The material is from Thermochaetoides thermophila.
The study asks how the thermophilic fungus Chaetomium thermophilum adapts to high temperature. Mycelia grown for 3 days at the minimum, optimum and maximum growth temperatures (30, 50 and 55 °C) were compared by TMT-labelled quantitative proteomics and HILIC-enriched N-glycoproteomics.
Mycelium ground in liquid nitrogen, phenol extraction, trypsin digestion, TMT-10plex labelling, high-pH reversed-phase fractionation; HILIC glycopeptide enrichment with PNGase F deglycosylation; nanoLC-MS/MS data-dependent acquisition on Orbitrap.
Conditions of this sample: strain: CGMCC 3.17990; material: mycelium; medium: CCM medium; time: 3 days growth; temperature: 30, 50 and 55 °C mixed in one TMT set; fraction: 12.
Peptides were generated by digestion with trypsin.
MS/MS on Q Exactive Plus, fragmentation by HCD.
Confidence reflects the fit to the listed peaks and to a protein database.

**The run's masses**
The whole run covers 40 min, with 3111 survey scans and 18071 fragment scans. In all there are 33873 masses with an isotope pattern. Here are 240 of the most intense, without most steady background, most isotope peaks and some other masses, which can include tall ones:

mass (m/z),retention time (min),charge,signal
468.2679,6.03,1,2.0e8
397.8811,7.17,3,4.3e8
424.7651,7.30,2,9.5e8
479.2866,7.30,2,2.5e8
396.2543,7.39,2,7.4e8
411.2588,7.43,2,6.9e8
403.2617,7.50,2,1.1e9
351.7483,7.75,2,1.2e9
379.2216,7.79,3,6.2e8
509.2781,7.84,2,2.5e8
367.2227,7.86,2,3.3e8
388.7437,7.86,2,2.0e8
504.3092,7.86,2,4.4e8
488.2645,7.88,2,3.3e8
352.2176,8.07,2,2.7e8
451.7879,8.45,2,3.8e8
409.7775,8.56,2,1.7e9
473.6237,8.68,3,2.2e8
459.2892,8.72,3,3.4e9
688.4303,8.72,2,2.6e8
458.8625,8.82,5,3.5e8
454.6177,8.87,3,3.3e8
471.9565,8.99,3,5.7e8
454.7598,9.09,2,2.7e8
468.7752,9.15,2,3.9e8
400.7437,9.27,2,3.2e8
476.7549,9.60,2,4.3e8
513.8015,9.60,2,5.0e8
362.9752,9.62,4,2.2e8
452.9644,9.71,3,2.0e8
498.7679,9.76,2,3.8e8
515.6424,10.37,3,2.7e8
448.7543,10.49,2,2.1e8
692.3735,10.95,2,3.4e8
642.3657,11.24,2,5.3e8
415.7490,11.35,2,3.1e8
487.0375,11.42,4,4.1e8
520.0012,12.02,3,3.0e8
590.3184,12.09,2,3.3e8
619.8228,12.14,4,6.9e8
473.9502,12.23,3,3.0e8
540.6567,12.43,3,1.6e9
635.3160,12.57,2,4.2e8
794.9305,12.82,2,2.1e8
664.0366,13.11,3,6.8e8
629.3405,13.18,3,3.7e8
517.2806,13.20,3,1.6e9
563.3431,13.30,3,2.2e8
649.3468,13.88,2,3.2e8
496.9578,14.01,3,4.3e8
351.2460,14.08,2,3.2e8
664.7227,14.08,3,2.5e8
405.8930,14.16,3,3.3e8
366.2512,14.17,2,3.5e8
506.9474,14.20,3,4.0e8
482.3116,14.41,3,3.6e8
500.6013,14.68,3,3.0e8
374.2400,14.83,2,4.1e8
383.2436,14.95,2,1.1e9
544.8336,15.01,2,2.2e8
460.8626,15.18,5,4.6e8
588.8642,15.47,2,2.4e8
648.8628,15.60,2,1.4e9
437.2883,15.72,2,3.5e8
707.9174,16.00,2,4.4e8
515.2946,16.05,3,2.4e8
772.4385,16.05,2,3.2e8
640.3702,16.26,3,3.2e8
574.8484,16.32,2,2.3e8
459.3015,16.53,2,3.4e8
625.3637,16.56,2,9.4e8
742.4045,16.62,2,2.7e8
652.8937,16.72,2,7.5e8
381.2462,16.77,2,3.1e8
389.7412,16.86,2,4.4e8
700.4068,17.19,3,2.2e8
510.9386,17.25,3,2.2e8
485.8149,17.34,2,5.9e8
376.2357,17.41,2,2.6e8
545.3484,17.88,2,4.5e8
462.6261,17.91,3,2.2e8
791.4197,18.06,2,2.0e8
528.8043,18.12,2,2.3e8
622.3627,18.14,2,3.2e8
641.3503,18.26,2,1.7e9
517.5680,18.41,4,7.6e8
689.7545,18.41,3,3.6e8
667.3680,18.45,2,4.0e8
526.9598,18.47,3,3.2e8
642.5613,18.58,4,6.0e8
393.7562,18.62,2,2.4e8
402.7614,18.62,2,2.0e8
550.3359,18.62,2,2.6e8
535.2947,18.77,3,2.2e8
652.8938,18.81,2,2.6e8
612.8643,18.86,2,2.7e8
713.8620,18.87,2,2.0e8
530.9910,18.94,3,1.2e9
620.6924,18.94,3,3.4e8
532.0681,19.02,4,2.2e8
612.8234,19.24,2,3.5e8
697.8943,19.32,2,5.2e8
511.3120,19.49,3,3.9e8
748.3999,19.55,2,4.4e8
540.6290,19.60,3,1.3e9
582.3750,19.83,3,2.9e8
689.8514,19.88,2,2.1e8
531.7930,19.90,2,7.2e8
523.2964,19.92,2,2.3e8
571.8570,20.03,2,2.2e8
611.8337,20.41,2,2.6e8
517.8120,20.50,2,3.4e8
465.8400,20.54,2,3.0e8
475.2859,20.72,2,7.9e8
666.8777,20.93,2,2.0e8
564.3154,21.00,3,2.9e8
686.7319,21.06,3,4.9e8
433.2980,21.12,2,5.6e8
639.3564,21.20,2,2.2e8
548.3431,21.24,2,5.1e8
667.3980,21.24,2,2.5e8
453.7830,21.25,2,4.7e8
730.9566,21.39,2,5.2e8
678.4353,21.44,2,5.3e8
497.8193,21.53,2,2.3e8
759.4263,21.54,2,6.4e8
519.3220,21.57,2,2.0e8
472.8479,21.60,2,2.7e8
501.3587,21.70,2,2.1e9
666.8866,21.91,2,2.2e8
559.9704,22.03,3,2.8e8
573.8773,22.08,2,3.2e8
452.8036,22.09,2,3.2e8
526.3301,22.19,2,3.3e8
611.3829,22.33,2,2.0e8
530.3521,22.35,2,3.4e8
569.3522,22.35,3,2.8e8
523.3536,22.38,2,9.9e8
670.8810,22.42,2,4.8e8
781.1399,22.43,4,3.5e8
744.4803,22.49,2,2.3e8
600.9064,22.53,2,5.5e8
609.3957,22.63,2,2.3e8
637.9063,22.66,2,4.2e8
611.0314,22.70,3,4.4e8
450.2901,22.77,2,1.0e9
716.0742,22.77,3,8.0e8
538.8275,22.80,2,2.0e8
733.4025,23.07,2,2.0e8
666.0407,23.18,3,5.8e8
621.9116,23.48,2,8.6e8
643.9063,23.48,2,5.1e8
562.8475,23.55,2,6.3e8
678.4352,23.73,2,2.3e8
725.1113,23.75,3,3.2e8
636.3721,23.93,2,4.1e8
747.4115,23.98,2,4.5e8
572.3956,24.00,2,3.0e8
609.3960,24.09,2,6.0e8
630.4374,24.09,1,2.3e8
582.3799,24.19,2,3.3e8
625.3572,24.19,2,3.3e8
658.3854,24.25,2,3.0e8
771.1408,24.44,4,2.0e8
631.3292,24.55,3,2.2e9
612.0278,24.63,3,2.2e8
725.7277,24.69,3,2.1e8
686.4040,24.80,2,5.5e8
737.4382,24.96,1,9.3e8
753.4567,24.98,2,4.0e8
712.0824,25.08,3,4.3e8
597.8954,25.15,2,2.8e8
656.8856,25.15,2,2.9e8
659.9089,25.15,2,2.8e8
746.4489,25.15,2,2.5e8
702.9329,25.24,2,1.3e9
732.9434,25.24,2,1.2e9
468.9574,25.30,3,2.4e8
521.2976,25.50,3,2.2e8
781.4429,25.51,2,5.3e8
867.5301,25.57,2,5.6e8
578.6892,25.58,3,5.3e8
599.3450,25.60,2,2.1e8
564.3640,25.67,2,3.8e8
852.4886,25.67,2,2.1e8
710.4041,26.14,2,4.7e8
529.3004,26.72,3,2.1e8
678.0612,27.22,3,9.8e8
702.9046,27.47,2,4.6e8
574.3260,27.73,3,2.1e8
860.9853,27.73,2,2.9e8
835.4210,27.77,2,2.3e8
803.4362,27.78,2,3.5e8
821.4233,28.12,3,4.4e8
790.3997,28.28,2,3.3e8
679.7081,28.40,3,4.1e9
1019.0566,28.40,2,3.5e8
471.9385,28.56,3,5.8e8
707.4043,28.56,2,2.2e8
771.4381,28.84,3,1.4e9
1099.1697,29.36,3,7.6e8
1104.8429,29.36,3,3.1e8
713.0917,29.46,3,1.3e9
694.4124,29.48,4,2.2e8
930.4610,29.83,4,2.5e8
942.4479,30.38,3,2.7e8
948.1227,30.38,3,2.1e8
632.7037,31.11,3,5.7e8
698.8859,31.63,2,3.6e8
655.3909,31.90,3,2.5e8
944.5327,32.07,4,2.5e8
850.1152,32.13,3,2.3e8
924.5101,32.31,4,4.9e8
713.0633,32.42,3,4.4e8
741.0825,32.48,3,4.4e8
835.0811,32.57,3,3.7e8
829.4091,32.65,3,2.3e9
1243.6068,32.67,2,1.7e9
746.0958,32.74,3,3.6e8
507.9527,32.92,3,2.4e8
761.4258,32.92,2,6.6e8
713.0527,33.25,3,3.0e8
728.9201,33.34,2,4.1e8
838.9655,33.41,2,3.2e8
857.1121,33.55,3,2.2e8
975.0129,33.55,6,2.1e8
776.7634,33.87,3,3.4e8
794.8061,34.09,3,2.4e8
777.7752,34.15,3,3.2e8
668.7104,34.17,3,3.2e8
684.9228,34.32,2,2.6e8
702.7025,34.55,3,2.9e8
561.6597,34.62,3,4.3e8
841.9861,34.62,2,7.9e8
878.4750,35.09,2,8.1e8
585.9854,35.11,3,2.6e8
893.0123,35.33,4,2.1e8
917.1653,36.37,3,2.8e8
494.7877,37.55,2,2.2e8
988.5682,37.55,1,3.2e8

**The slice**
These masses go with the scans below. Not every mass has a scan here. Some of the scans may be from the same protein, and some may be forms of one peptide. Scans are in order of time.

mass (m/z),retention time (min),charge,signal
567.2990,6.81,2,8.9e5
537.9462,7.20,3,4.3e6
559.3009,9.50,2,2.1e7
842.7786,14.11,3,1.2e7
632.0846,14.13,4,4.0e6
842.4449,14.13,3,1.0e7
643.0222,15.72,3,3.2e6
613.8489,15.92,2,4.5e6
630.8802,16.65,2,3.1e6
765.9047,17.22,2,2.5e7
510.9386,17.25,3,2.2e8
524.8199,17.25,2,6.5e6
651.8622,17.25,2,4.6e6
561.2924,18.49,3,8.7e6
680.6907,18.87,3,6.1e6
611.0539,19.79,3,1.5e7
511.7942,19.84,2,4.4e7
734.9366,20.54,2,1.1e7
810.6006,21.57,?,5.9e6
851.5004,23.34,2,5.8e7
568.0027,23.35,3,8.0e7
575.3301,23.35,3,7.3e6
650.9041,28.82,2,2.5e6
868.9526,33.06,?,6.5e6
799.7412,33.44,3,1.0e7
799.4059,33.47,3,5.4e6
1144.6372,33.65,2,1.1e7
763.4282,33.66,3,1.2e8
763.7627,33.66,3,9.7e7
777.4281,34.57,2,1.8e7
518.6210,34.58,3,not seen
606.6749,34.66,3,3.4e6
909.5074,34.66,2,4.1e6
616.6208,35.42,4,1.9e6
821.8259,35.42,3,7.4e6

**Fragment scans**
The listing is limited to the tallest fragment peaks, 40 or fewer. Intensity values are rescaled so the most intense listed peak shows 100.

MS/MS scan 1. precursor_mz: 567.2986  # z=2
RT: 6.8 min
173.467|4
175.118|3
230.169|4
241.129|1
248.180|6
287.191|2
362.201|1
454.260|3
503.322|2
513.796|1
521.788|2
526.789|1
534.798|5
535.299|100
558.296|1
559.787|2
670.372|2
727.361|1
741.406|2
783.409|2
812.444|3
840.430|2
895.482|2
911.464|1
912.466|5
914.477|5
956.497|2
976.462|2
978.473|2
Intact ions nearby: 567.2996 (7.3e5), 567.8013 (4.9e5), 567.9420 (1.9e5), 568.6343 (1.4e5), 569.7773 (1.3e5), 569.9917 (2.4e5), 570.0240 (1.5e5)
Fragment matches:
175.12 y1+
287.19 b1+
670.37 b6+
741.41 b7+
812.44 b8+
783.41 y9-CH4SO+
895.48 b9-CH4SO+
535.30 prec-CH4SO++
558.30 prec-H2O++
230.17 cleaved tag
Assignment: [TMT6plex]-GPAGASAAM[Oxidation]R
Confidence: 0.85
Source protein: Uncharacterized protein (CTHT_0052600, G0SDQ3, Chaetomium thermophilum)

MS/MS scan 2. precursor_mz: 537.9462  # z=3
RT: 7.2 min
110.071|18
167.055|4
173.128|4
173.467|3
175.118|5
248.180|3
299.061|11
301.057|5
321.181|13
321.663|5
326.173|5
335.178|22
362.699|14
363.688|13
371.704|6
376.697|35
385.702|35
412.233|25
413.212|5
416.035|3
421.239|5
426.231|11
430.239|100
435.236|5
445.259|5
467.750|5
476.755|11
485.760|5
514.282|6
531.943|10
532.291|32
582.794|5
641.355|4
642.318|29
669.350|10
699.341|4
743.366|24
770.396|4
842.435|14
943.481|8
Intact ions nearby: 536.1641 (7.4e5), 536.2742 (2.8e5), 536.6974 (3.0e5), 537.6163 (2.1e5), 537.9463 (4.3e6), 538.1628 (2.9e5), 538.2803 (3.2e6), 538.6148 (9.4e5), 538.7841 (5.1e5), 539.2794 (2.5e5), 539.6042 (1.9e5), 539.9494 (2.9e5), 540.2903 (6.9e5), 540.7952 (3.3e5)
Fragment matches:
175.12 y1+
430.24 y4+
642.32 y6+
321.66 y6++
743.37 y7+
842.44 y8+
943.48 y9+
445.26 b2+
532.29 b3+
669.35 b4+
335.18 b4++
770.40 b5+
385.70 b5++
435.24 b6++
485.76 b7++
412.23 y4-H2O+
413.21 y4-NH3+
514.28 b3-H2O+
326.17 b4-H2O++
376.70 b5-H2O++
426.23 b6-H2O++
476.76 b7-H2O++
582.79 b9-H2O++
641.36 a4+
531.94 prec-H2O+++
110.07 Imm-H
Assignment: [TMT6plex]-NTSHTVTPDPSAR
Confidence: 0.99
Source protein: Ubiquitin-like domain-containing protein (CTHT_0068080, G0SGZ2, Chaetomium thermophilum)

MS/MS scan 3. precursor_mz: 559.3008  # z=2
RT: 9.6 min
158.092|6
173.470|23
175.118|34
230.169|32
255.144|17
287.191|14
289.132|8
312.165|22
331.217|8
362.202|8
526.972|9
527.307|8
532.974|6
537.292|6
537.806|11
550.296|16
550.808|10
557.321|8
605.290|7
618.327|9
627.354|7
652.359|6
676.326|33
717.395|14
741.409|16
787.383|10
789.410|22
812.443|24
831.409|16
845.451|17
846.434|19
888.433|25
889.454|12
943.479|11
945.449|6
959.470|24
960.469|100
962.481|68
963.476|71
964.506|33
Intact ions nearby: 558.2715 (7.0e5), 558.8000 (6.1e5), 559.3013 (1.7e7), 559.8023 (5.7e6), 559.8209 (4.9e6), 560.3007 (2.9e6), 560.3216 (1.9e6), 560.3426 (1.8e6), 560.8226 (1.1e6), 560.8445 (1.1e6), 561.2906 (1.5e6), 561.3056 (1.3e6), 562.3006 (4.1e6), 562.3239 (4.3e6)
Against scan 1, the neutral mass is about 16.00 Da lighter. Shared peaks include that scan's b1+, b7+, b8+ and y1+.
Fragment matches:
175.12 y1+
831.41 y9+
287.19 b1+
741.41 b7+
812.44 b8+
943.48 b9+
158.09 y1-NH3+
289.13 y2-NH3+
652.36 b6-H2O+
550.30 prec-H2O++
230.17 cleaved tag
Assignment: [TMT6plex]-GPAGASAAMR
Confidence: 0.75
Source protein: Uncharacterized protein (CTHT_0052600, G0SDQ3, Chaetomium thermophilum), if the peptide is right

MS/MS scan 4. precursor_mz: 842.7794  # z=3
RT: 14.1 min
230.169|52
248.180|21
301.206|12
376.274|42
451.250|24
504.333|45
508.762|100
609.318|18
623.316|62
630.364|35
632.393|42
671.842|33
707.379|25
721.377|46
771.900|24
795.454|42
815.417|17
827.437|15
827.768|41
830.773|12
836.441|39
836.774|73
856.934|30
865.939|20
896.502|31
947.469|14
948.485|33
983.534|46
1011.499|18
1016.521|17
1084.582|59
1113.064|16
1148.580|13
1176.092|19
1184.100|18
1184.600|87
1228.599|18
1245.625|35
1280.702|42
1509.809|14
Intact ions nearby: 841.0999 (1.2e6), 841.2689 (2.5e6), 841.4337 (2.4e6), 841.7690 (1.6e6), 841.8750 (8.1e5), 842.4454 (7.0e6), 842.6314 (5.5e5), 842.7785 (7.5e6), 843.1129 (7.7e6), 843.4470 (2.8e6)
Fragment matches:
376.27 y1+
504.33 y2+
632.39 y3+
795.45 y4+
896.50 y5+
983.53 y6+
1084.58 y7+
1280.70 y9+
1509.81 y11+
948.49 y14++
1113.06 y17++
301.21 b1+
630.36 b4+
451.25 b6++
1016.52 b7+
508.76 b7++
1245.63 b9+
623.32 b9++
671.84 b10++
721.38 b11++
771.90 b12++
815.42 b13++
865.94 b14++
947.47 b15++
1011.50 b16++
1228.60 b9-NH3+
856.93 b14-H2O++
836.44 prec-H2O+++
836.77 prec-NH3+++
230.17 cleaved tag
Assignment: [TMT6plex]-ATIDRDDTQPVTSTYQQK[TMT6plex] picked at isotope +1
Confidence: 0.99
Source protein: Uncharacterized protein (CTHT_0052600, G0SDQ3, Chaetomium thermophilum)

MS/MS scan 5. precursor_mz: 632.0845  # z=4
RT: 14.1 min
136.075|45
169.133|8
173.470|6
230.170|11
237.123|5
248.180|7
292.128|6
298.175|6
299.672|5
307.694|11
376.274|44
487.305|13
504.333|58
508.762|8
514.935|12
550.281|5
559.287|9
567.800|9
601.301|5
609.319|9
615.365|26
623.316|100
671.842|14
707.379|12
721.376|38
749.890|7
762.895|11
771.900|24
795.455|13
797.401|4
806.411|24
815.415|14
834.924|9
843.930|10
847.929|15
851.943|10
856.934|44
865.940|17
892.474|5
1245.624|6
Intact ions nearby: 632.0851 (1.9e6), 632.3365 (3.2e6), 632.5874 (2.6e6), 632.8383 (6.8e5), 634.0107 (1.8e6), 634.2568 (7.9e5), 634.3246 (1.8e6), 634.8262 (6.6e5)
Fragment matches:
376.27 y1+
504.33 y2+
795.46 y4+
508.76 b7++
559.29 b8++
1245.62 b9+
623.32 b9++
671.84 b10++
721.38 b11++
771.90 b12++
815.42 b13++
865.94 b14++
487.31 y2-NH3+
615.37 y3-NH3+
550.28 b8-H2O++
762.90 b12-H2O++
806.41 b13-H2O++
856.93 b14-H2O++
292.13 int(YQ)
298.18 int(PVT)
136.08 Imm-Y
230.17 cleaved tag
Assignment: [TMT6plex]-ATIDRDDTQPVTSTYQQK[TMT6plex]
Confidence: 0.99
Source protein: Uncharacterized protein (CTHT_0052600, G0SDQ3, Chaetomium thermophilum)

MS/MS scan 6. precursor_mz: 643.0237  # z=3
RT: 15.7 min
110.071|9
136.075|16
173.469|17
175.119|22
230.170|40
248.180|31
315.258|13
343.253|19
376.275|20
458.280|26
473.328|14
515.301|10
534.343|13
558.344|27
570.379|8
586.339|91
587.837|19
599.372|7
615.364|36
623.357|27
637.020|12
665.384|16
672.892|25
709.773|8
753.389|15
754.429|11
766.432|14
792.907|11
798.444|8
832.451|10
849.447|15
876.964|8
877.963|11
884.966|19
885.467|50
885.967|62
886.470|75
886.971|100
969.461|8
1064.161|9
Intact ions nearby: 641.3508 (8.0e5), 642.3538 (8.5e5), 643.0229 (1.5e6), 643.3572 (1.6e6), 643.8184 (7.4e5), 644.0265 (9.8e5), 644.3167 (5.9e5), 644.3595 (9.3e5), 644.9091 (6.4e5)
Fragment matches:
175.12 y1+
753.39 y7+
969.46 y9+
792.91 y12++
343.25 b1+
587.84 b6++
623.36 b7++
672.89 b8++
754.43 b9++
876.96 b12++
832.45 b11-H2O++
315.26 a1+
637.02 prec-H2O+++
136.08 Imm-Y
230.17 cleaved tag
Assignment: [TMT6plex]-IEK[TMT6plex]ESEAVYSSAR
Confidence: 0.99
Source protein: methylcrotonoyl-CoA carboxylase (CTHT_0013320, G0S1E6, Chaetomium thermophilum)

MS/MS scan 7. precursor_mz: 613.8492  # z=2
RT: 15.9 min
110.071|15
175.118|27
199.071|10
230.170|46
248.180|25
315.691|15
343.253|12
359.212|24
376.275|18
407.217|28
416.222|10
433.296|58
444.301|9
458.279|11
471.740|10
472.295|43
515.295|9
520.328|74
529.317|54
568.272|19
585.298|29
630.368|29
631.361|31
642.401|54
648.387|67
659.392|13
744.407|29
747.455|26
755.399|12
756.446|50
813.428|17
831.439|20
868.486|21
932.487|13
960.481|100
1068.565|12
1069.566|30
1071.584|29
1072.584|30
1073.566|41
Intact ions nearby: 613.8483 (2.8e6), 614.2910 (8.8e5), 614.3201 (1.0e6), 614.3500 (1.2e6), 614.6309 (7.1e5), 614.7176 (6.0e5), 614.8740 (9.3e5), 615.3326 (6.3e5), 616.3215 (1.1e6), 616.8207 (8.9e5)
Fragment matches:
175.12 y1+
585.30 y5+
755.40 y7+
868.49 y8+
359.21 b1+
472.30 b2+
529.32 b3+
642.40 b4+
568.27 y5-NH3+
444.30 a2+
230.17 cleaved tag
Assignment: [TMT6plex]-ELGIPPSER
Confidence: 0.99
Source protein: Mitochondrial respiratory chain complexes assembly protein rca1-like protein (CTHT_0029080, G0S820, Chaetomium thermophilum)

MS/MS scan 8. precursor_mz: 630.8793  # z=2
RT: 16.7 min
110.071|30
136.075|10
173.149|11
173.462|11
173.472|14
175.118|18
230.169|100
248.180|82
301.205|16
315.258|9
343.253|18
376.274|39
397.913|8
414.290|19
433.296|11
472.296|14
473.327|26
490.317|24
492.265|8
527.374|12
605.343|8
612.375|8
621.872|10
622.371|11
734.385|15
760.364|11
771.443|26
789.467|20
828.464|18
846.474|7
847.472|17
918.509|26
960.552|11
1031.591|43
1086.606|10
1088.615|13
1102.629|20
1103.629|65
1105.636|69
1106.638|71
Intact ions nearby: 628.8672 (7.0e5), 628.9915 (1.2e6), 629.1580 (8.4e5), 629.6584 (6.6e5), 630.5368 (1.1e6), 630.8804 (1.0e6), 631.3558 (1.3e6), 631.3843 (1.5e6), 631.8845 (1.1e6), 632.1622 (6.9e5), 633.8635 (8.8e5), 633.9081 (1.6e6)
Fragment matches:
376.27 y1+
490.32 y2+
605.34 y3+
734.39 y4+
847.47 y5+
960.55 y6+
301.21 b1+
414.29 b2+
527.37 b3+
771.44 b5+
621.87 prec-H2O++
622.37 prec-NH3++
230.17 cleaved tag
Assignment: [TMT6plex]-ALIEN[Deamidated]NK[TMT6plex]
Confidence: 0.99
Source protein: E3 ubiquitin-protein ligase PEP5 (CTHT_0015500, G0S204, Chaetomium thermophilum)

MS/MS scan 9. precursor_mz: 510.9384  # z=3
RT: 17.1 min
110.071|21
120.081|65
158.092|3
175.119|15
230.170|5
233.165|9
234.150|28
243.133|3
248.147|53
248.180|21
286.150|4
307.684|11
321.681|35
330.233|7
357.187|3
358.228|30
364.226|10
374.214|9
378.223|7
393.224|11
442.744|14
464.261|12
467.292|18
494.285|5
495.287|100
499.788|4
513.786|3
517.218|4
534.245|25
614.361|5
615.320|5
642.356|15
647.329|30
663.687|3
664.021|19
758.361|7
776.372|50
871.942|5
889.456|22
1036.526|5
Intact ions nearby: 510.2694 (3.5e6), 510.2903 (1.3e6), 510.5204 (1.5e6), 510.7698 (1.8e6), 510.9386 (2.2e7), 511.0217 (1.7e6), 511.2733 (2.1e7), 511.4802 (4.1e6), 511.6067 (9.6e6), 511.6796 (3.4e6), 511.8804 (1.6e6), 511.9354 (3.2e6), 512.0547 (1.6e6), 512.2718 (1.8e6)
Fragment matches:
175.12 y1+
374.21 y3+
534.25 y4+
647.33 y5+
776.37 y6+
889.46 y7+
1036.53 y8+
358.23 b2+
495.29 b3+
248.15 b3++
642.36 b4+
321.68 b4++
378.22 b5++
442.74 b6++
158.09 y1-NH3+
286.15 y2-NH3+
357.19 y3-NH3+
517.22 y4-NH3+
758.36 y6-H2O+
330.23 a2+
467.29 a3+
614.36 a4+
243.13 int(IE)
110.07 Imm-H
120.08 Imm-F
230.17 cleaved tag
Assignment: [TMT6plex]-GAHFIELC[Carbamidomethyl]AQR
Confidence: 0.99
Source protein: methylcrotonoyl-CoA carboxylase (CTHT_0013320, G0S1E6, Chaetomium thermophilum)

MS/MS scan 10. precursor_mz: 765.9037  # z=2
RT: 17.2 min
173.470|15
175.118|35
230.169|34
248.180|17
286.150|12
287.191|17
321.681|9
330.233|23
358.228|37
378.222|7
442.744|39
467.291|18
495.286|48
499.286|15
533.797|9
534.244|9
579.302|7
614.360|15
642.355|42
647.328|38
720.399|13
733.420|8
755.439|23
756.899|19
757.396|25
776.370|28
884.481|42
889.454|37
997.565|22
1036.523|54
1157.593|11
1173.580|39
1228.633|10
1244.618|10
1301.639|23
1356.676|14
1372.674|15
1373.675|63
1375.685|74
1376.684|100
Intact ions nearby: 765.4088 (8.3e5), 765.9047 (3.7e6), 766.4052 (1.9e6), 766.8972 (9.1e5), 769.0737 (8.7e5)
The same neutral mass as scan 9, in a different charge state and at about the same time. Shared peaks include that scan's b5++, b6++, y1+, y4+, y5+, y6+, y7+ and y8+.
Fragment matches:
175.12 y1+
534.24 y4+
647.33 y5+
776.37 y6+
889.45 y7+
1036.52 y8+
1173.58 y9+
1244.62 y10+
287.19 b1+
358.23 b2+
495.29 b3+
642.36 b4+
755.44 b5+
378.22 b5++
884.48 b6+
442.74 b6++
997.57 b7+
499.29 b7++
1157.59 b8+
579.30 b8++
1228.63 b9+
286.15 y2-NH3+
330.23 a2+
467.29 a3+
614.36 a4+
756.90 prec-H2O++
757.40 prec-NH3++
230.17 cleaved tag
Assignment: [TMT6plex]-GAHFIELC[Carbamidomethyl]AQR
Confidence: 0.99
Source protein: methylcrotonoyl-CoA carboxylase (CTHT_0013320, G0S1E6, Chaetomium thermophilum)

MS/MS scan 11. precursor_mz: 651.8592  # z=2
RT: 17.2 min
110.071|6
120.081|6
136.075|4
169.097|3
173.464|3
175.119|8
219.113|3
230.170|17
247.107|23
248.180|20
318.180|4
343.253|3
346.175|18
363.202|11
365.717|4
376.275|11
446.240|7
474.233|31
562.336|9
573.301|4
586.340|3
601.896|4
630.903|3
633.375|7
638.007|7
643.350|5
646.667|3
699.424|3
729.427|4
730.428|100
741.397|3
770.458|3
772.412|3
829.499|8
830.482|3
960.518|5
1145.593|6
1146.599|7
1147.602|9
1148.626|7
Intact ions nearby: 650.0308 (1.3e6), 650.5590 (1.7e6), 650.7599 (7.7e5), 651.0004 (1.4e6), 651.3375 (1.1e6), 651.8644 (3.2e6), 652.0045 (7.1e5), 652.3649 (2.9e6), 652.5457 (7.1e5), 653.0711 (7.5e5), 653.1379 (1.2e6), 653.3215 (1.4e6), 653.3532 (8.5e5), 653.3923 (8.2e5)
Fragment matches:
175.12 y1+
446.24 y4+
830.48 y8+
586.34 b3+
699.42 b4+
770.46 b5+
643.35 prec-NH3++
230.17 cleaved tag
Assignment: [TMT6plex]-NELLASAAER
Confidence: 0.90
Source protein: DNA replication licensing factor MCM7 (MCM7, G0SCH4, Chaetomium thermophilum)

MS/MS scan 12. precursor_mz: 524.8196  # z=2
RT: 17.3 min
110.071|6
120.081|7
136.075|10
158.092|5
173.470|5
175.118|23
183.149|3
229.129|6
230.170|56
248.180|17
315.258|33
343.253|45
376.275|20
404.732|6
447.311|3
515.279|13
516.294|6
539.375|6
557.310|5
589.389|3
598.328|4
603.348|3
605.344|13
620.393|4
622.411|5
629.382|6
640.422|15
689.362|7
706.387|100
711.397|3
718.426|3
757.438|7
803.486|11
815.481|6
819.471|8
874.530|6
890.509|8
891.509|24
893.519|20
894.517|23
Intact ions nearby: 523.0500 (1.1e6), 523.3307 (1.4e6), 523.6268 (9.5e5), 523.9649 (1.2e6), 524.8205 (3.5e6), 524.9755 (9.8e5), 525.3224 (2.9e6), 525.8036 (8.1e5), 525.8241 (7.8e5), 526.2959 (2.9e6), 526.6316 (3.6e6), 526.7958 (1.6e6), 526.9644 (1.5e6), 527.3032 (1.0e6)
Fragment matches:
175.12 y1+
706.39 y6+
343.25 b1+
539.38 b3+
640.42 b4+
803.49 b5+
874.53 b6+
158.09 y1-NH3+
229.13 y2-NH3+
689.36 y6-NH3+
622.41 b4-H2O+
315.26 a1+
136.08 Imm-Y
230.17 cleaved tag
Assignment: [TMT6plex]-IPVTYAR
Confidence: 0.98
Source protein: Mitochondrial respiratory chain complexes assembly protein rca1-like protein (CTHT_0029080, G0S820, Chaetomium thermophilum)

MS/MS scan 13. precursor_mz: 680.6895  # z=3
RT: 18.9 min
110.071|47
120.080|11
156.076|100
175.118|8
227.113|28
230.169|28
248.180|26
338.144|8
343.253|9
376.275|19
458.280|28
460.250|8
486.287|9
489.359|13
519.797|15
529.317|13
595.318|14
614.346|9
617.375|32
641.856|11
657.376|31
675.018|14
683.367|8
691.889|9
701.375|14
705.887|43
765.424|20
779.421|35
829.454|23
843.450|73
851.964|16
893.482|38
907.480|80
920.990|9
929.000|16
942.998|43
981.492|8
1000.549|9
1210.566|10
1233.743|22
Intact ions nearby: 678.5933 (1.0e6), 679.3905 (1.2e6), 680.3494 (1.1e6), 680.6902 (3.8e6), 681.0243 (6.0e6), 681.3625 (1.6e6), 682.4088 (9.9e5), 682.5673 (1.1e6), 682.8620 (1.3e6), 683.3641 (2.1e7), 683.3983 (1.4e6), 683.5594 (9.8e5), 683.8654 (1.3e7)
Fragment matches:
156.08 y1+
227.11 y2+
343.25 b1+
458.28 b2+
529.32 b3+
657.38 b4+
519.80 b7++
641.86 b9++
705.89 b10++
779.42 b11++
843.45 b12++
907.48 b13++
943.00 b14++
338.14 y3-NH3+
675.02 prec-NH3+++
110.07 Imm-H
120.08 Imm-F
230.17 cleaved tag
Assignment: [TMT6plex]-LDAQPQRPFQFQQAH
Confidence: 0.99
Source protein: Ubiquitin-like domain-containing protein (CTHT_0068080, G0SGZ2, Chaetomium thermophilum)

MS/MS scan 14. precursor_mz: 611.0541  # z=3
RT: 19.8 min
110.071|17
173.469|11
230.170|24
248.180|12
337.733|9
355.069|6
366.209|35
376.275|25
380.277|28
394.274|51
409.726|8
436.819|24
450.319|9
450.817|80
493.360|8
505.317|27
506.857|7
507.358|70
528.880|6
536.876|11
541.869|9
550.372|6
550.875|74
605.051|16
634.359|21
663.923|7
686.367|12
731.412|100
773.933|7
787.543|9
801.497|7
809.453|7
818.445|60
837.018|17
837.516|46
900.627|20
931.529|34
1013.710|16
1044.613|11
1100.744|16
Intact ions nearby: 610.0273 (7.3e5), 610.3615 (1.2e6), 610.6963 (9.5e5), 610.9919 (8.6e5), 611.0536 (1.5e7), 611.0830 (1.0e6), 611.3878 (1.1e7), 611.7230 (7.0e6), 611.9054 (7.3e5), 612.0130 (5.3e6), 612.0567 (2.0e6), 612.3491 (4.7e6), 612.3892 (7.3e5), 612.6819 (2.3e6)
Fragment matches:
376.28 y1+
505.32 y2+
634.36 y3+
731.41 y4+
366.21 y4++
818.45 y5+
409.73 y5++
931.53 y6+
1044.61 y7+
337.73 b2++
787.54 b3+
394.27 b3++
900.63 b4+
450.82 b4++
1013.71 b5+
507.36 b5++
1100.74 b6+
550.88 b6++
663.92 b8++
541.87 b6-H2O++
605.05 prec-H2O+++
230.17 cleaved tag
Assignment: [TMT6plex]-K[TMT6plex]SLILSPEEK[TMT6plex]
Confidence: 0.99
Source protein: Mitochondrial respiratory chain complexes assembly protein rca1-like protein (CTHT_0029080, G0S820, Chaetomium thermophilum)

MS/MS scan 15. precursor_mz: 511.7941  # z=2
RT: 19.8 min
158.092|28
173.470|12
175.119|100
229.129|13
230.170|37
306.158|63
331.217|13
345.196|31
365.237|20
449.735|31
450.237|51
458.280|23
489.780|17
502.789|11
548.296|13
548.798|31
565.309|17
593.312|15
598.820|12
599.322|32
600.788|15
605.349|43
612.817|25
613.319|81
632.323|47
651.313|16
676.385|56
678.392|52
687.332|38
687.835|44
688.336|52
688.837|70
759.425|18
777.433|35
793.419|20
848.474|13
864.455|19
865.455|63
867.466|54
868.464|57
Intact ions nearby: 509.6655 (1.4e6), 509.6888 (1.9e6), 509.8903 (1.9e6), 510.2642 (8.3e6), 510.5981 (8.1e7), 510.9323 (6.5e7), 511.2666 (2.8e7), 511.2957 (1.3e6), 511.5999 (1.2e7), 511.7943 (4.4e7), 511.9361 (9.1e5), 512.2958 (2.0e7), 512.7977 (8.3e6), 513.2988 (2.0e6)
Fragment matches:
175.12 y1+
565.31 y5+
678.39 y6+
345.20 b1+
458.28 b2+
605.35 b3+
676.39 b4+
777.43 b5+
848.47 b6+
158.09 y1-NH3+
229.13 y2-NH3+
759.43 b5-H2O+
502.79 prec-H2O++
230.17 cleaved tag
Assignment: [TMT6plex]-DLFATAR
Confidence: 0.99
Source protein: Mitochondrial respiratory chain complexes assembly protein rca1-like protein (CTHT_0029080, G0S820, Chaetomium thermophilum)

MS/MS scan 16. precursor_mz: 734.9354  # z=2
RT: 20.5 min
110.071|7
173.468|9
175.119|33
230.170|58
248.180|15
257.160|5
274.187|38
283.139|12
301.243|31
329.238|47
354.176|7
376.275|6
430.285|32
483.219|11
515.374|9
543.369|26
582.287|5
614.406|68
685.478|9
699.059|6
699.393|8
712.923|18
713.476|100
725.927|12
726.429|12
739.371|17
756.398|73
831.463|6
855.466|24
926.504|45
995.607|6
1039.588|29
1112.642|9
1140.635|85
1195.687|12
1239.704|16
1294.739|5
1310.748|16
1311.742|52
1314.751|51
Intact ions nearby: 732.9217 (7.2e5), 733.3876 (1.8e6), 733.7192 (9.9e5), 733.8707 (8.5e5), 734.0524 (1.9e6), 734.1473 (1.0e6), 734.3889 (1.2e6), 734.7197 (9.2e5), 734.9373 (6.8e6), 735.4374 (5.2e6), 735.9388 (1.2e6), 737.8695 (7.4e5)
Fragment matches:
175.12 y1+
274.19 y2+
756.40 y7+
855.47 y8+
926.50 y9+
1039.59 y10+
1140.64 y11+
329.24 b1+
430.29 b2+
543.37 b3+
614.41 b4+
713.48 b5+
995.61 b8+
1195.69 b10+
257.16 y2-NH3+
739.37 y7-NH3+
301.24 a1+
515.37 a3+
685.48 a5+
725.93 prec-H2O++
726.43 prec-NH3++
283.14 int(PGQ)
354.18 int(PGQA)
483.22 int(PGQAE)
582.29 int(PGQAEV)
230.17 cleaved tag
Assignment: [TMT6plex]-VTIAVPGQAEVR
Confidence: 0.99
Source protein: Ubiquitin-like domain-containing protein (CTHT_0068080, G0SGZ2, Chaetomium thermophilum)

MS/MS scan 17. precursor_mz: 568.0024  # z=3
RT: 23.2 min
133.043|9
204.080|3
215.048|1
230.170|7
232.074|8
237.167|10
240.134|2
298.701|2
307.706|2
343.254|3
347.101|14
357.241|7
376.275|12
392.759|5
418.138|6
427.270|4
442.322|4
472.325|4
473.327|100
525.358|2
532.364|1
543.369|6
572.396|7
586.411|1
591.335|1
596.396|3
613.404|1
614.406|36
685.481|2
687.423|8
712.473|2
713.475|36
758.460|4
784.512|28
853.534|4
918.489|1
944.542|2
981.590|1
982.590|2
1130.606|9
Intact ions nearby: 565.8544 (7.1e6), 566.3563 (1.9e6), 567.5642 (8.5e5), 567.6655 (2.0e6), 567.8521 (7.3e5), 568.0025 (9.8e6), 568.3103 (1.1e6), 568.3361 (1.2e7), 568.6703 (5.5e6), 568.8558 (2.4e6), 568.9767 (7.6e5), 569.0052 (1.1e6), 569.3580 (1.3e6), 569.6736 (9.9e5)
Fragment matches:
376.28 y1+
473.33 y2+
237.17 y2++
572.40 y3+
687.42 y4+
758.46 y5+
918.49 y6+
343.25 b1+
442.32 b2+
543.37 b3+
614.41 b4+
713.48 b5+
784.51 b6+
944.54 b7+
1130.61 b9+
525.36 b3-H2O+
596.40 b4-H2O+
586.41 a4+
685.48 a5+
204.08 int(AC[Carbamidomethyl]-CO)
232.07 int(AC[Carbamidomethyl])
347.10 int(C[Carbamidomethyl]AD)
418.14 int(AC[Carbamidomethyl]AD)
133.04 Imm-C(cam)
230.17 cleaved tag
Assignment: [TMT6plex]-LVTAVAC[Carbamidomethyl]ADVPK[TMT6plex]
Confidence: 0.99
Source protein: methylcrotonoyl-CoA carboxylase (CTHT_0013320, G0S1E6, Chaetomium thermophilum)

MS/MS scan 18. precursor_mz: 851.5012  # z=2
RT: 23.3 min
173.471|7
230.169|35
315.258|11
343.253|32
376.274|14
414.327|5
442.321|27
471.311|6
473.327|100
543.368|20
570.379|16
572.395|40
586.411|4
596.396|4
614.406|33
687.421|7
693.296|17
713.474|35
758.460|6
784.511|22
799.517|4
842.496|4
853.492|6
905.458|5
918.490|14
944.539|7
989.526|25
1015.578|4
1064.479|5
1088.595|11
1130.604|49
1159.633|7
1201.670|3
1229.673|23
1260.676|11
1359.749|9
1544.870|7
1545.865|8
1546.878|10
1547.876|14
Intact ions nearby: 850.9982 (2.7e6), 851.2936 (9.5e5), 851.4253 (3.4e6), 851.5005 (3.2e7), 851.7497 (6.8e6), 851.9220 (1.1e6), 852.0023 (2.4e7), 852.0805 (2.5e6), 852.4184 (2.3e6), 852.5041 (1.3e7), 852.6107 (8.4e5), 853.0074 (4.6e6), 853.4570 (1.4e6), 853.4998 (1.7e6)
The same neutral mass as scan 17, in a different charge state and at about the same time. Recurring here: that scan's b7+, b9+, y1+, y2+, y3+, y4+, y5+ and y6+.
Fragment matches:
376.27 y1+
473.33 y2+
572.40 y3+
687.42 y4+
758.46 y5+
918.49 y6+
989.53 y7+
1088.60 y8+
1159.63 y9+
1260.68 y10+
1359.75 y11+
343.25 b1+
442.32 b2+
543.37 b3+
614.41 b4+
713.47 b5+
784.51 b6+
944.54 b7+
1015.58 b8+
1130.60 b9+
1229.67 b10+
596.40 b4-H2O+
315.26 a1+
414.33 a2+
586.41 a4+
1201.67 a10+
842.50 prec-H2O++
230.17 cleaved tag
Assignment: [TMT6plex]-LVTAVAC[Carbamidomethyl]ADVPK[TMT6plex]
Confidence: 0.99
Source protein: methylcrotonoyl-CoA carboxylase (CTHT_0013320, G0S1E6, Chaetomium thermophilum)
Likely also present: [TMT6plex]-AGIVPEGWSAQYGNTVPSSC[Carbamidomethyl]SR (3+), giving b3+ 471.31, b4+ 570.38, y6+ 693.30, b7+ 853.49, y10+ 1064.48

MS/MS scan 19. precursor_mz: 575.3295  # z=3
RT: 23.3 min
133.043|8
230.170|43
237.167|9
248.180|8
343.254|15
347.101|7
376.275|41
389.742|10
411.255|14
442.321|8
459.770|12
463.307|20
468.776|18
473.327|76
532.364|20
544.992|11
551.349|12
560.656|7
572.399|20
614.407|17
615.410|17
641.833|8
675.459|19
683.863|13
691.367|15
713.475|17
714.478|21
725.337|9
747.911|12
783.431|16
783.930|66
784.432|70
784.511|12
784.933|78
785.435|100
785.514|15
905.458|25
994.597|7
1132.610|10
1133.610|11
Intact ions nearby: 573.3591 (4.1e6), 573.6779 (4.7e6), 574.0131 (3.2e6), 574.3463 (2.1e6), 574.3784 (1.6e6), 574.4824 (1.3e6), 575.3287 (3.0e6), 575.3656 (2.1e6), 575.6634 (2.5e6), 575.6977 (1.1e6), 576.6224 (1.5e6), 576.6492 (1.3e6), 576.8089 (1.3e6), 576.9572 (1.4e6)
Against scan 18, the neutral mass is about 21.98 Da heavier. Shared peaks include that scan's b1+, b2+, b4+, b5+, b6+, y1+, y2+ and y3+.
Fragment matches:
376.28 y1+
473.33 y2+
237.17 y2++
572.40 y3+
641.83 y10++
691.37 y11++
343.25 b1+
442.32 b2+
614.41 b4+
713.48 b5+
784.51 b6+
133.04 Imm-C(cam)
230.17 cleaved tag
Assignment: [TMT6plex]-LVTAVAC[Carbamidomethyl]ADVPK[TMT6plex] with a sodium ion in place of a proton (+21.982 Da); the site is not settled
Confidence: 0.90
Source protein: methylcrotonoyl-CoA carboxylase (CTHT_0013320, G0S1E6, Chaetomium thermophilum)

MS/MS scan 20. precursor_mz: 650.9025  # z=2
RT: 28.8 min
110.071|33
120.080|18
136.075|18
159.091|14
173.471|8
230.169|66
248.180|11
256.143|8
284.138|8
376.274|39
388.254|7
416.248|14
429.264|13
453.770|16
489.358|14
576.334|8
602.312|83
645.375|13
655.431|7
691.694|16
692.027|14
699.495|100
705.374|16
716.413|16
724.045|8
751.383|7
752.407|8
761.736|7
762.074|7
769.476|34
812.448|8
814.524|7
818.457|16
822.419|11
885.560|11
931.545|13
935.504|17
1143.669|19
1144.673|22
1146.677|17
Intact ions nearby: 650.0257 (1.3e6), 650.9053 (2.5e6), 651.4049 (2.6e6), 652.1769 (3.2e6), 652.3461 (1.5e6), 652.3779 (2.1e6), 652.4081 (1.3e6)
Fragment matches:
376.27 y1+
489.36 y2+
699.50 y4+
814.52 y5+
885.56 y6+
416.25 b1+
602.31 b3+
812.45 b5+
388.25 a1+
159.09 Imm-W
230.17 cleaved tag
Assignment: [TMT6plex]-WADPLLK[TMT6plex]
Confidence: 0.99
Source protein: Mitochondrial respiratory chain complexes assembly protein rca1-like protein (CTHT_0029080, G0S820, Chaetomium thermophilum)

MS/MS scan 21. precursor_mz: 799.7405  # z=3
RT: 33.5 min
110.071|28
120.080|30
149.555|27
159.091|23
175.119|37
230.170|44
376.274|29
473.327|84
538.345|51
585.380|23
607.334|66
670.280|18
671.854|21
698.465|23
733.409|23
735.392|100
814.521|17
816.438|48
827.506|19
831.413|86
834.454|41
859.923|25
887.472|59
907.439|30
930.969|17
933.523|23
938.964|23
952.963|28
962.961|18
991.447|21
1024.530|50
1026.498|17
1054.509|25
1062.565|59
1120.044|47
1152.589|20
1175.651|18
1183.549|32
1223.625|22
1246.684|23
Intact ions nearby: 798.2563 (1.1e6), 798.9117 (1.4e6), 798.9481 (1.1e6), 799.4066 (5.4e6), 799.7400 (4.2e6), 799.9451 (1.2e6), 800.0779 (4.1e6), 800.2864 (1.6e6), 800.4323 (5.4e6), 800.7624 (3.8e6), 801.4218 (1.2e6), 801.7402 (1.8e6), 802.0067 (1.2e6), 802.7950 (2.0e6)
Fragment matches:
175.12 y1+
735.39 y6+
907.44 y8+
1054.51 y9+
1183.55 y10+
962.96 y16++
585.38 b3+
698.47 b4+
827.51 b5+
607.33 b8++
671.85 b9++
831.41 b12++
859.92 b13++
952.96 b14++
1026.50 b15++
120.08 Imm-F
159.09 Imm-W
230.17 cleaved tag
Assignment: [TMT6plex]-IELLERDDEFGDGWFLGR picked at isotope +1
Confidence: 0.99
Source protein: Uncharacterized protein (CTHT_0052600, G0SDQ3, Chaetomium thermophilum)

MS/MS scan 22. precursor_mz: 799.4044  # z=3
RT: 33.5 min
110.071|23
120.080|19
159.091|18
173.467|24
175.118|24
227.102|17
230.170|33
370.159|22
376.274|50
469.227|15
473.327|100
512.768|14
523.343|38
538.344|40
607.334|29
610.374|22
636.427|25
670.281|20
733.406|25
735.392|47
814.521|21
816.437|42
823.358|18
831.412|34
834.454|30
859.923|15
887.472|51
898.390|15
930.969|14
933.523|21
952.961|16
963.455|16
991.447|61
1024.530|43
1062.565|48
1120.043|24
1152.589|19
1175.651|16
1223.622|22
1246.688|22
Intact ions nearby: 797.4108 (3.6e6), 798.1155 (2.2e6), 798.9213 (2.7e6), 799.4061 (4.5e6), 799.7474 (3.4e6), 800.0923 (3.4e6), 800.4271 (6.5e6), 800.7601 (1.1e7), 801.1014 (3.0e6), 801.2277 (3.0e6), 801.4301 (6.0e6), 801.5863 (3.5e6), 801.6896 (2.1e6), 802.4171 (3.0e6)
Fragment matches:
175.12 y1+
735.39 y6+
607.33 b8++
831.41 b12++
859.92 b13++
952.96 b14++
120.08 Imm-F
159.09 Imm-W
230.17 cleaved tag
Assignment: [TMT6plex]-IELLERDDEFGDGWFLGR
Confidence: 0.90
Source protein: Uncharacterized protein (CTHT_0052600, G0SDQ3, Chaetomium thermophilum)

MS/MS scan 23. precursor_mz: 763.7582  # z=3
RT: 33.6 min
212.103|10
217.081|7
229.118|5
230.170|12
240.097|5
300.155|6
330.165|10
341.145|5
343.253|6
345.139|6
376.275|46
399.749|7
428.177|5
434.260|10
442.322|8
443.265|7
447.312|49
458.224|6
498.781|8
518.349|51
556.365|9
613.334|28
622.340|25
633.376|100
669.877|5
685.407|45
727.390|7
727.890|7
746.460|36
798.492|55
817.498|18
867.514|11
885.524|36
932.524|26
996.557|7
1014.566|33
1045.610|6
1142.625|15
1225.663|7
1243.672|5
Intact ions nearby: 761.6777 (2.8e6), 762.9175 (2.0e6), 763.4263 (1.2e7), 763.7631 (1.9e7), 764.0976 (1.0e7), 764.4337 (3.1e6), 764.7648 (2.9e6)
Fragment matches:
376.28 y1+
447.31 y2+
518.35 y3+
633.38 y4+
746.46 y5+
817.50 y6+
932.52 y7+
1045.61 y8+
343.25 b1+
442.32 b2+
556.37 b3+
685.41 b4+
798.49 b5+
885.52 b6+
1014.57 b7+
1142.63 b8+
1243.67 b9+
867.51 b6-H2O+
996.56 b7-H2O+
1225.66 b9-H2O+
217.08 int(SE)
229.12 int(LD)
300.16 int(LDA)
330.17 int(ELS)
345.14 int(SEQ)
458.22 int(LSEQ)
230.17 cleaved tag
Assignment: [TMT6plex]-IVNELSEQTLDAIDAAK[TMT6plex] picked at isotope +1
Confidence: 0.90
Source protein: Mitochondrial respiratory chain complexes assembly protein rca1-like protein (CTHT_0029080, G0S820, Chaetomium thermophilum)

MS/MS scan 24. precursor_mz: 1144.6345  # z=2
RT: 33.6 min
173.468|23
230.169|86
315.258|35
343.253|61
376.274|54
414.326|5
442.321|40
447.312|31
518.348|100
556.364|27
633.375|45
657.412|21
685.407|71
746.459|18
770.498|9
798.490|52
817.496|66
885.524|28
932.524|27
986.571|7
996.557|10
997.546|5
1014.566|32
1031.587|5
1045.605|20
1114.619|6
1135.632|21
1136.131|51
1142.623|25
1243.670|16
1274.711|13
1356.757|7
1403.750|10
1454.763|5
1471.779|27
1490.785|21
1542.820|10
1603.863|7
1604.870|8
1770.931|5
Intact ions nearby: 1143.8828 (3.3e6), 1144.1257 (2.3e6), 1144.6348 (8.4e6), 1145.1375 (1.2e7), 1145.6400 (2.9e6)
Fragment matches:
376.27 y1+
447.31 y2+
518.35 y3+
633.38 y4+
746.46 y5+
817.50 y6+
932.52 y7+
1045.61 y8+
1274.71 y10+
1403.75 y11+
1490.79 y12+
1603.86 y13+
343.25 b1+
442.32 b2+
556.36 b3+
685.41 b4+
798.49 b5+
885.52 b6+
1014.57 b7+
1142.62 b8+
1243.67 b9+
1356.76 b10+
1471.78 b11+
1542.82 b12+
1770.93 b14+
996.56 b7-H2O+
997.55 b7-NH3+
1454.76 b11-NH3+
315.26 a1+
414.33 a2+
657.41 a4+
770.50 a5+
986.57 a7+
1135.63 prec-H2O++
1136.13 prec-NH3++
230.17 cleaved tag
1604.87 y13+ iso1
Assignment: [TMT6plex]-IVNELSEQTLDAIDAAK[TMT6plex]
Confidence: 0.99
Source protein: Mitochondrial respiratory chain complexes assembly protein rca1-like protein (CTHT_0029080, G0S820, Chaetomium thermophilum)

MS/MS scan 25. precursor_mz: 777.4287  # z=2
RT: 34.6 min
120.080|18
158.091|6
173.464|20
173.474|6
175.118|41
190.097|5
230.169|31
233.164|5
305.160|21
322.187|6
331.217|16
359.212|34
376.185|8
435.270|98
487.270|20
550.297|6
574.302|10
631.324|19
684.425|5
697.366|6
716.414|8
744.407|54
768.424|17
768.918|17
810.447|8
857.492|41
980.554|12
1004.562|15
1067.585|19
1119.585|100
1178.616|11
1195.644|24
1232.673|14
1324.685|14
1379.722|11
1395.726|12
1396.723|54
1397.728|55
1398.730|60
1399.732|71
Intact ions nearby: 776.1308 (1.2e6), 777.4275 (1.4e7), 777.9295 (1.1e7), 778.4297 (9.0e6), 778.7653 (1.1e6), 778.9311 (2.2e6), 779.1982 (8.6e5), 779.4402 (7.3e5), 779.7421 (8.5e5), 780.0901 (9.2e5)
Fragment matches:
175.12 y1+
322.19 y2+
435.27 y3+
550.30 y4+
697.37 y5+
810.45 y6+
980.55 y8+
1067.59 y9+
1195.64 y10+
359.21 b1+
487.27 b2+
574.30 b3+
631.32 b4+
744.41 b5+
857.49 b6+
1004.56 b7+
1119.59 b8+
1232.67 b9+
158.09 y1-NH3+
305.16 y2-NH3+
1178.62 y10-NH3+
331.22 a1+
716.41 a5+
768.42 prec-H2O++
768.92 prec-NH3++
376.19 int(LFD)
120.08 Imm-F
230.17 cleaved tag
Assignment: [TMT6plex]-EQSGLLFDIFR
Confidence: 0.99
Source protein: E3 ubiquitin-protein ligase PEP5 (CTHT_0015500, G0S204, Chaetomium thermophilum)

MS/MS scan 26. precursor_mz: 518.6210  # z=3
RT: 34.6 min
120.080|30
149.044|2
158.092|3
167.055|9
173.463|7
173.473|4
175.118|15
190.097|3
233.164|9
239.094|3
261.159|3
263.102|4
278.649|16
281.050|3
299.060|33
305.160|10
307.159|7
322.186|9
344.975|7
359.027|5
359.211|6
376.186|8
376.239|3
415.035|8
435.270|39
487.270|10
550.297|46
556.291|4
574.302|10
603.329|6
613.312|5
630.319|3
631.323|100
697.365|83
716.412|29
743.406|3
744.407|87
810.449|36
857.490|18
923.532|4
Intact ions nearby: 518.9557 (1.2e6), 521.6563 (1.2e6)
Same neutral mass as scan 25, at another charge and at about the same time. The peaks in common include scan 25's b5+, b6+, y1+, y2+, y3+, y4+, y5+ and y6+.
Fragment matches:
175.12 y1+
322.19 y2+
435.27 y3+
550.30 y4+
697.37 y5+
810.45 y6+
923.53 y7+
359.21 b1+
487.27 b2+
574.30 b3+
631.32 b4+
744.41 b5+
857.49 b6+
158.09 y1-NH3+
305.16 y2-NH3+
556.29 b3-H2O+
613.31 b4-H2O+
603.33 a4+
716.41 a5+
233.16 int(LF-CO)
261.16 int(LF)
263.10 int(FD)
376.19 int(LFD)
120.08 Imm-F
Assignment: [TMT6plex]-EQSGLLFDIFR
Confidence: 0.99
Source protein: E3 ubiquitin-protein ligase PEP5 (CTHT_0015500, G0S204, Chaetomium thermophilum)

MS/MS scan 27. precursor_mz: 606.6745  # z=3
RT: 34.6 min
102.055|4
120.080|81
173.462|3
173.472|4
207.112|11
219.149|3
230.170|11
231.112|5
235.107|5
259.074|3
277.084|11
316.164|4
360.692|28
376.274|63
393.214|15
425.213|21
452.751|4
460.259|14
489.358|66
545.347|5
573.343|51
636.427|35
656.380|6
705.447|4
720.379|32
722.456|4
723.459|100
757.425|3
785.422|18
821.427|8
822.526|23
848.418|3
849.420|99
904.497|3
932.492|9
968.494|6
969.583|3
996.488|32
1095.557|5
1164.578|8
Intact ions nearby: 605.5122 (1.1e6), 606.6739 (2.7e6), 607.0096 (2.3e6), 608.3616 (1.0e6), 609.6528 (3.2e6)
Fragment matches:
376.27 y1+
489.36 y2+
636.43 y3+
723.46 y4+
822.53 y5+
460.26 b2+
573.34 b3+
720.38 b4+
849.42 b5+
996.49 b6+
1095.56 b7+
705.45 y4-H2O+
656.38 b4-CH4SO+
785.42 b5-CH4SO+
932.49 b6-CH4SO+
1164.58 b8-H2O+
545.35 a3+
821.43 a5+
968.49 a6+
207.11 int(SF-CO)
235.11 int(SF)
259.07 int(M[Oxidation]E-H2O)
277.08 int(M[Oxidation]E)
102.06 Imm-E
120.08 Imm-F
230.17 cleaved tag
Assignment: [TMT6plex]-TEIM[Oxidation]EFVSFLK[TMT6plex]
Confidence: 0.99
Source protein: Mitochondrial respiratory chain complexes assembly protein rca1-like protein (CTHT_0029080, G0S820, Chaetomium thermophilum)

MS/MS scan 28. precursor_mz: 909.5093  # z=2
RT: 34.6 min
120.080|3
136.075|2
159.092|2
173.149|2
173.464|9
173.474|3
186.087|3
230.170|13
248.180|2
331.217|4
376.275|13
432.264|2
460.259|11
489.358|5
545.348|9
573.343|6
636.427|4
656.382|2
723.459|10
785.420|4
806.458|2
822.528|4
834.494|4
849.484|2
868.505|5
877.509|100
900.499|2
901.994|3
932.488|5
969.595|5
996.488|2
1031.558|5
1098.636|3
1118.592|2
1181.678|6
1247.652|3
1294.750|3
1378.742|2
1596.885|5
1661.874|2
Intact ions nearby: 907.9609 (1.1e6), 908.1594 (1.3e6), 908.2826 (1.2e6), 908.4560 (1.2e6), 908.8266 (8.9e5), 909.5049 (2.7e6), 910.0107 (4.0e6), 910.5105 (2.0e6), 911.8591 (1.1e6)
Same neutral mass as scan 27, in a different charge state and at about the same time. Shared peaks include scan 27's b2+, b3+, b6+, y1+, y2+, y3+, y4+ and y5+.
Fragment matches:
376.28 y1+
489.36 y2+
636.43 y3+
723.46 y4+
822.53 y5+
969.60 y6+
1098.64 y7+
331.22 b1+
460.26 b2+
573.34 b3+
996.49 b6+
1181.68 y8-CH4SO+
1294.75 y9-CH4SO+
656.38 b4-CH4SO+
785.42 b5-CH4SO+
932.49 b6-CH4SO+
1031.56 b7-CH4SO+
1118.59 b8-CH4SO+
1378.74 b10-CH4SO+
432.26 a2+
545.35 a3+
877.51 prec-CH4SO++
900.50 prec-H2O++
120.08 Imm-F
230.17 cleaved tag
Assignment: [TMT6plex]-TEIM[Oxidation]EFVSFLK[TMT6plex]
Confidence: 0.99
Source protein: Mitochondrial respiratory chain complexes assembly protein rca1-like protein (CTHT_0029080, G0S820, Chaetomium thermophilum)

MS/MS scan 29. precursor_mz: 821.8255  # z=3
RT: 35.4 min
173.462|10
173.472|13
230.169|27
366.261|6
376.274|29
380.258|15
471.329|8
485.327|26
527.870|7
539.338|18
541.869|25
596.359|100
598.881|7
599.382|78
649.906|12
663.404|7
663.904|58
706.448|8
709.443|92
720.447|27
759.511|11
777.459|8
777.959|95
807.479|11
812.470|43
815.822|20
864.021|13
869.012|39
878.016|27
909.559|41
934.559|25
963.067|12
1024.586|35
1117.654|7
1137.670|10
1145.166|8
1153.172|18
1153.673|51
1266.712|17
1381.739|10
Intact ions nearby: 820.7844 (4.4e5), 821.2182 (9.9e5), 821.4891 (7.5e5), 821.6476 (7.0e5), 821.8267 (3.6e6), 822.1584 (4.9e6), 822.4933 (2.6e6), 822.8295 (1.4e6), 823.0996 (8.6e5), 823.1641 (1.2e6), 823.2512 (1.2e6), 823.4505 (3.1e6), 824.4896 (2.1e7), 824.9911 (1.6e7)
Fragment matches:
376.27 y1+
539.34 y2+
596.36 y3+
709.44 y4+
909.56 y6+
1024.59 y7+
1137.67 y8+
1266.71 y9+
1381.74 y10+
759.51 b3+
380.26 b3++
485.33 b5++
541.87 b6++
599.38 b7++
663.90 b8++
720.45 b9++
777.96 b10++
878.02 b12++
934.56 b13++
963.07 b14++
812.47 b11-H2O++
869.01 b12-H2O++
815.82 prec-H2O+++
230.17 cleaved tag
Assignment: [TMT6plex]-TAK[TMT6plex]PLIDEIDSILGYK[TMT6plex]
Confidence: 0.99
Source protein: [acyl-carrier-protein] S-malonyltransferase (CTHT_0045090, G0S9A1, Chaetomium thermophilum)

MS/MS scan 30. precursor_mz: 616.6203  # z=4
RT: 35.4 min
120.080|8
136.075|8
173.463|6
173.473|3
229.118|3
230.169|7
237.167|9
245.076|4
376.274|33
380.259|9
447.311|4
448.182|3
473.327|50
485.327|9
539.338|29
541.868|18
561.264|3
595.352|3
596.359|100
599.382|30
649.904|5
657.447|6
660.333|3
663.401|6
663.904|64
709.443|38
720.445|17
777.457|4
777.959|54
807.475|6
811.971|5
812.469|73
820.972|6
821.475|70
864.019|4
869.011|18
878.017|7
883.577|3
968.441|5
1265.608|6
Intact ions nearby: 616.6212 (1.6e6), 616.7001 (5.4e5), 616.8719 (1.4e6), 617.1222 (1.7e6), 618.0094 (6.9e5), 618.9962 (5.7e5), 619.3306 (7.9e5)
The same neutral mass as scan 29, at another charge and at about the same time. Recurring here: that scan's b8++, b9++, b10++, b12++, y1+, y2+, y3+ and y4+.
Fragment matches:
376.27 y1+
539.34 y2+
596.36 y3+
709.44 y4+
380.26 b3++
485.33 b5++
541.87 b6++
599.38 b7++
663.90 b8++
720.45 b9++
777.96 b10++
821.48 b11++
878.02 b12++
812.47 b11-H2O++
869.01 b12-H2O++
229.12 int(ID)
245.08 int(DE)
136.08 Imm-Y
230.17 cleaved tag
Assignment: [TMT6plex]-TAK[TMT6plex]PLIDEIDSILGYK[TMT6plex]
Confidence: 0.99
Source protein: [acyl-carrier-protein] S-malonyltransferase (CTHT_0045090, G0S9A1, Chaetomium thermophilum)

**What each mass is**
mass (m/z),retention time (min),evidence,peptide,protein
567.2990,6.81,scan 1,[TMT6plex]-GPAGASAAM[Oxidation]R,Uncharacterized protein (G0SDQ3)
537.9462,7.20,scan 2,[TMT6plex]-NTSHTVTPDPSAR,Ubiquitin-like domain-containing protein (G0SGZ2)
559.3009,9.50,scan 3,[TMT6plex]-GPAGASAAMR (uncertain),"Uncharacterized protein (G0SDQ3), if the peptide is right"
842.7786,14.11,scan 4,[TMT6plex]-ATIDRDDTQPVTSTYQQK[TMT6plex] picked at isotope +1,Uncharacterized protein (G0SDQ3)
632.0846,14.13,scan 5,[TMT6plex]-ATIDRDDTQPVTSTYQQK[TMT6plex],Uncharacterized protein (G0SDQ3)
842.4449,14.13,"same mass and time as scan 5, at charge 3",[TMT6plex]-ATIDRDDTQPVTSTYQQK[TMT6plex],Uncharacterized protein (G0SDQ3)
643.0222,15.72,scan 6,[TMT6plex]-IEK[TMT6plex]ESEAVYSSAR,methylcrotonoyl-CoA carboxylase (G0S1E6)
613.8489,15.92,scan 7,[TMT6plex]-ELGIPPSER,Mitochondrial respiratory chain complexes assembly protein rca1-like protein (G0S820)
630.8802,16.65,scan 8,[TMT6plex]-ALIEN[Deamidated]NK[TMT6plex],E3 ubiquitin-protein ligase PEP5 (G0S204)
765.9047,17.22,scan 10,[TMT6plex]-GAHFIELC[Carbamidomethyl]AQR,methylcrotonoyl-CoA carboxylase (G0S1E6)
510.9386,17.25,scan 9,[TMT6plex]-GAHFIELC[Carbamidomethyl]AQR,methylcrotonoyl-CoA carboxylase (G0S1E6)
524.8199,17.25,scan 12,[TMT6plex]-IPVTYAR,Mitochondrial respiratory chain complexes assembly protein rca1-like protein (G0S820)
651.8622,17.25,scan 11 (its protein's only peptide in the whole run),[TMT6plex]-NELLASAAER,MCM7 (rests on one peptide)
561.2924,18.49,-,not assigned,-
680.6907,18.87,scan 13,[TMT6plex]-LDAQPQRPFQFQQAH,Ubiquitin-like domain-containing protein (G0SGZ2)
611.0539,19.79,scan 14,[TMT6plex]-K[TMT6plex]SLILSPEEK[TMT6plex],Mitochondrial respiratory chain complexes assembly protein rca1-like protein (G0S820)
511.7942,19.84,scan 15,[TMT6plex]-DLFATAR,Mitochondrial respiratory chain complexes assembly protein rca1-like protein (G0S820)
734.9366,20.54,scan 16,[TMT6plex]-VTIAVPGQAEVR,Ubiquitin-like domain-containing protein (G0SGZ2)
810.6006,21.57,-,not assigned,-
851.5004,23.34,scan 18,[TMT6plex]-LVTAVAC[Carbamidomethyl]ADVPK[TMT6plex],methylcrotonoyl-CoA carboxylase (G0S1E6)
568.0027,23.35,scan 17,[TMT6plex]-LVTAVAC[Carbamidomethyl]ADVPK[TMT6plex],methylcrotonoyl-CoA carboxylase (G0S1E6)
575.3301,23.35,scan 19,[TMT6plex]-LVTAVAC[Carbamidomethyl]ADVPK[TMT6plex] with a sodium ion in place of a proton (+21.982 Da); the site is not settled,methylcrotonoyl-CoA carboxylase (G0S1E6)
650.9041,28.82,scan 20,[TMT6plex]-WADPLLK[TMT6plex],Mitochondrial respiratory chain complexes assembly protein rca1-like protein (G0S820)
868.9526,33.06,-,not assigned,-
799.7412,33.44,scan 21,[TMT6plex]-IELLERDDEFGDGWFLGR picked at isotope +1,Uncharacterized protein (G0SDQ3)
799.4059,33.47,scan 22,[TMT6plex]-IELLERDDEFGDGWFLGR,Uncharacterized protein (G0SDQ3)
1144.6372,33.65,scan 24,[TMT6plex]-IVNELSEQTLDAIDAAK[TMT6plex],Mitochondrial respiratory chain complexes assembly protein rca1-like protein (G0S820)
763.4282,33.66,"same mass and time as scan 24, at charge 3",[TMT6plex]-IVNELSEQTLDAIDAAK[TMT6plex],Mitochondrial respiratory chain complexes assembly protein rca1-like protein (G0S820)
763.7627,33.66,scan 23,[TMT6plex]-IVNELSEQTLDAIDAAK[TMT6plex] picked at isotope +1,Mitochondrial respiratory chain complexes assembly protein rca1-like protein (G0S820)
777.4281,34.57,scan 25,[TMT6plex]-EQSGLLFDIFR,E3 ubiquitin-protein ligase PEP5 (G0S204)
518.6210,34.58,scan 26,[TMT6plex]-EQSGLLFDIFR,E3 ubiquitin-protein ligase PEP5 (G0S204)
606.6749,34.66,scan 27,[TMT6plex]-TEIM[Oxidation]EFVSFLK[TMT6plex],Mitochondrial respiratory chain complexes assembly protein rca1-like protein (G0S820)
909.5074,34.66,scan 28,[TMT6plex]-TEIM[Oxidation]EFVSFLK[TMT6plex],Mitochondrial respiratory chain complexes assembly protein rca1-like protein (G0S820)
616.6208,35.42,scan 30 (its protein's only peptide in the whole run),[TMT6plex]-TAK[TMT6plex]PLIDEIDSILGYK[TMT6plex],[acyl-carrier-protein] S-malonyltransferase (G0S9A1) (rests on one peptide)
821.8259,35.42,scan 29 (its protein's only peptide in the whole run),[TMT6plex]-TAK[TMT6plex]PLIDEIDSILGYK[TMT6plex],[acyl-carrier-protein] S-malonyltransferase (G0S9A1) (rests on one peptide)

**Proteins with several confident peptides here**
- Scans 1, 4, 5, 21 and 22: 3 peptides of Uncharacterized protein (CTHT_0052600, G0SDQ3, Chaetomium thermophilum). These scans cover residues 37-54, 404-413 and 851-868 of its 958 residues. Scan 3 may belong here too.
- Scans 2, 13 and 16: 3 peptides of Ubiquitin-like domain-containing protein (CTHT_0068080, G0SGZ2, Chaetomium thermophilum). These scans cover residues 142-156, 374-386 and 509-520 of its 795 residues.
- Scans 6, 9, 10, 17, 18 and 19: 3 peptides of methylcrotonoyl-CoA carboxylase (CTHT_0013320, G0S1E6, Chaetomium thermophilum). These scans cover residues 444-454, 485-496 and 559-571 of its 613 residues.
- Scans 7, 12, 14, 15, 20, 23, 24, 27 and 28: 7 peptides of Mitochondrial respiratory chain complexes assembly protein rca1-like protein (CTHT_0029080, G0S820, Chaetomium thermophilum). These scans cover residues 146-162, 385-400, 467-477, 540-546, 709-718 and 737-743 of its 953 residues.
- Scans 8, 25 and 26: 2 peptides of E3 ubiquitin-protein ligase PEP5 (CTHT_0015500, G0S204, Chaetomium thermophilum). These scans cover residues 707-713 and 750-760 of its 999 residues.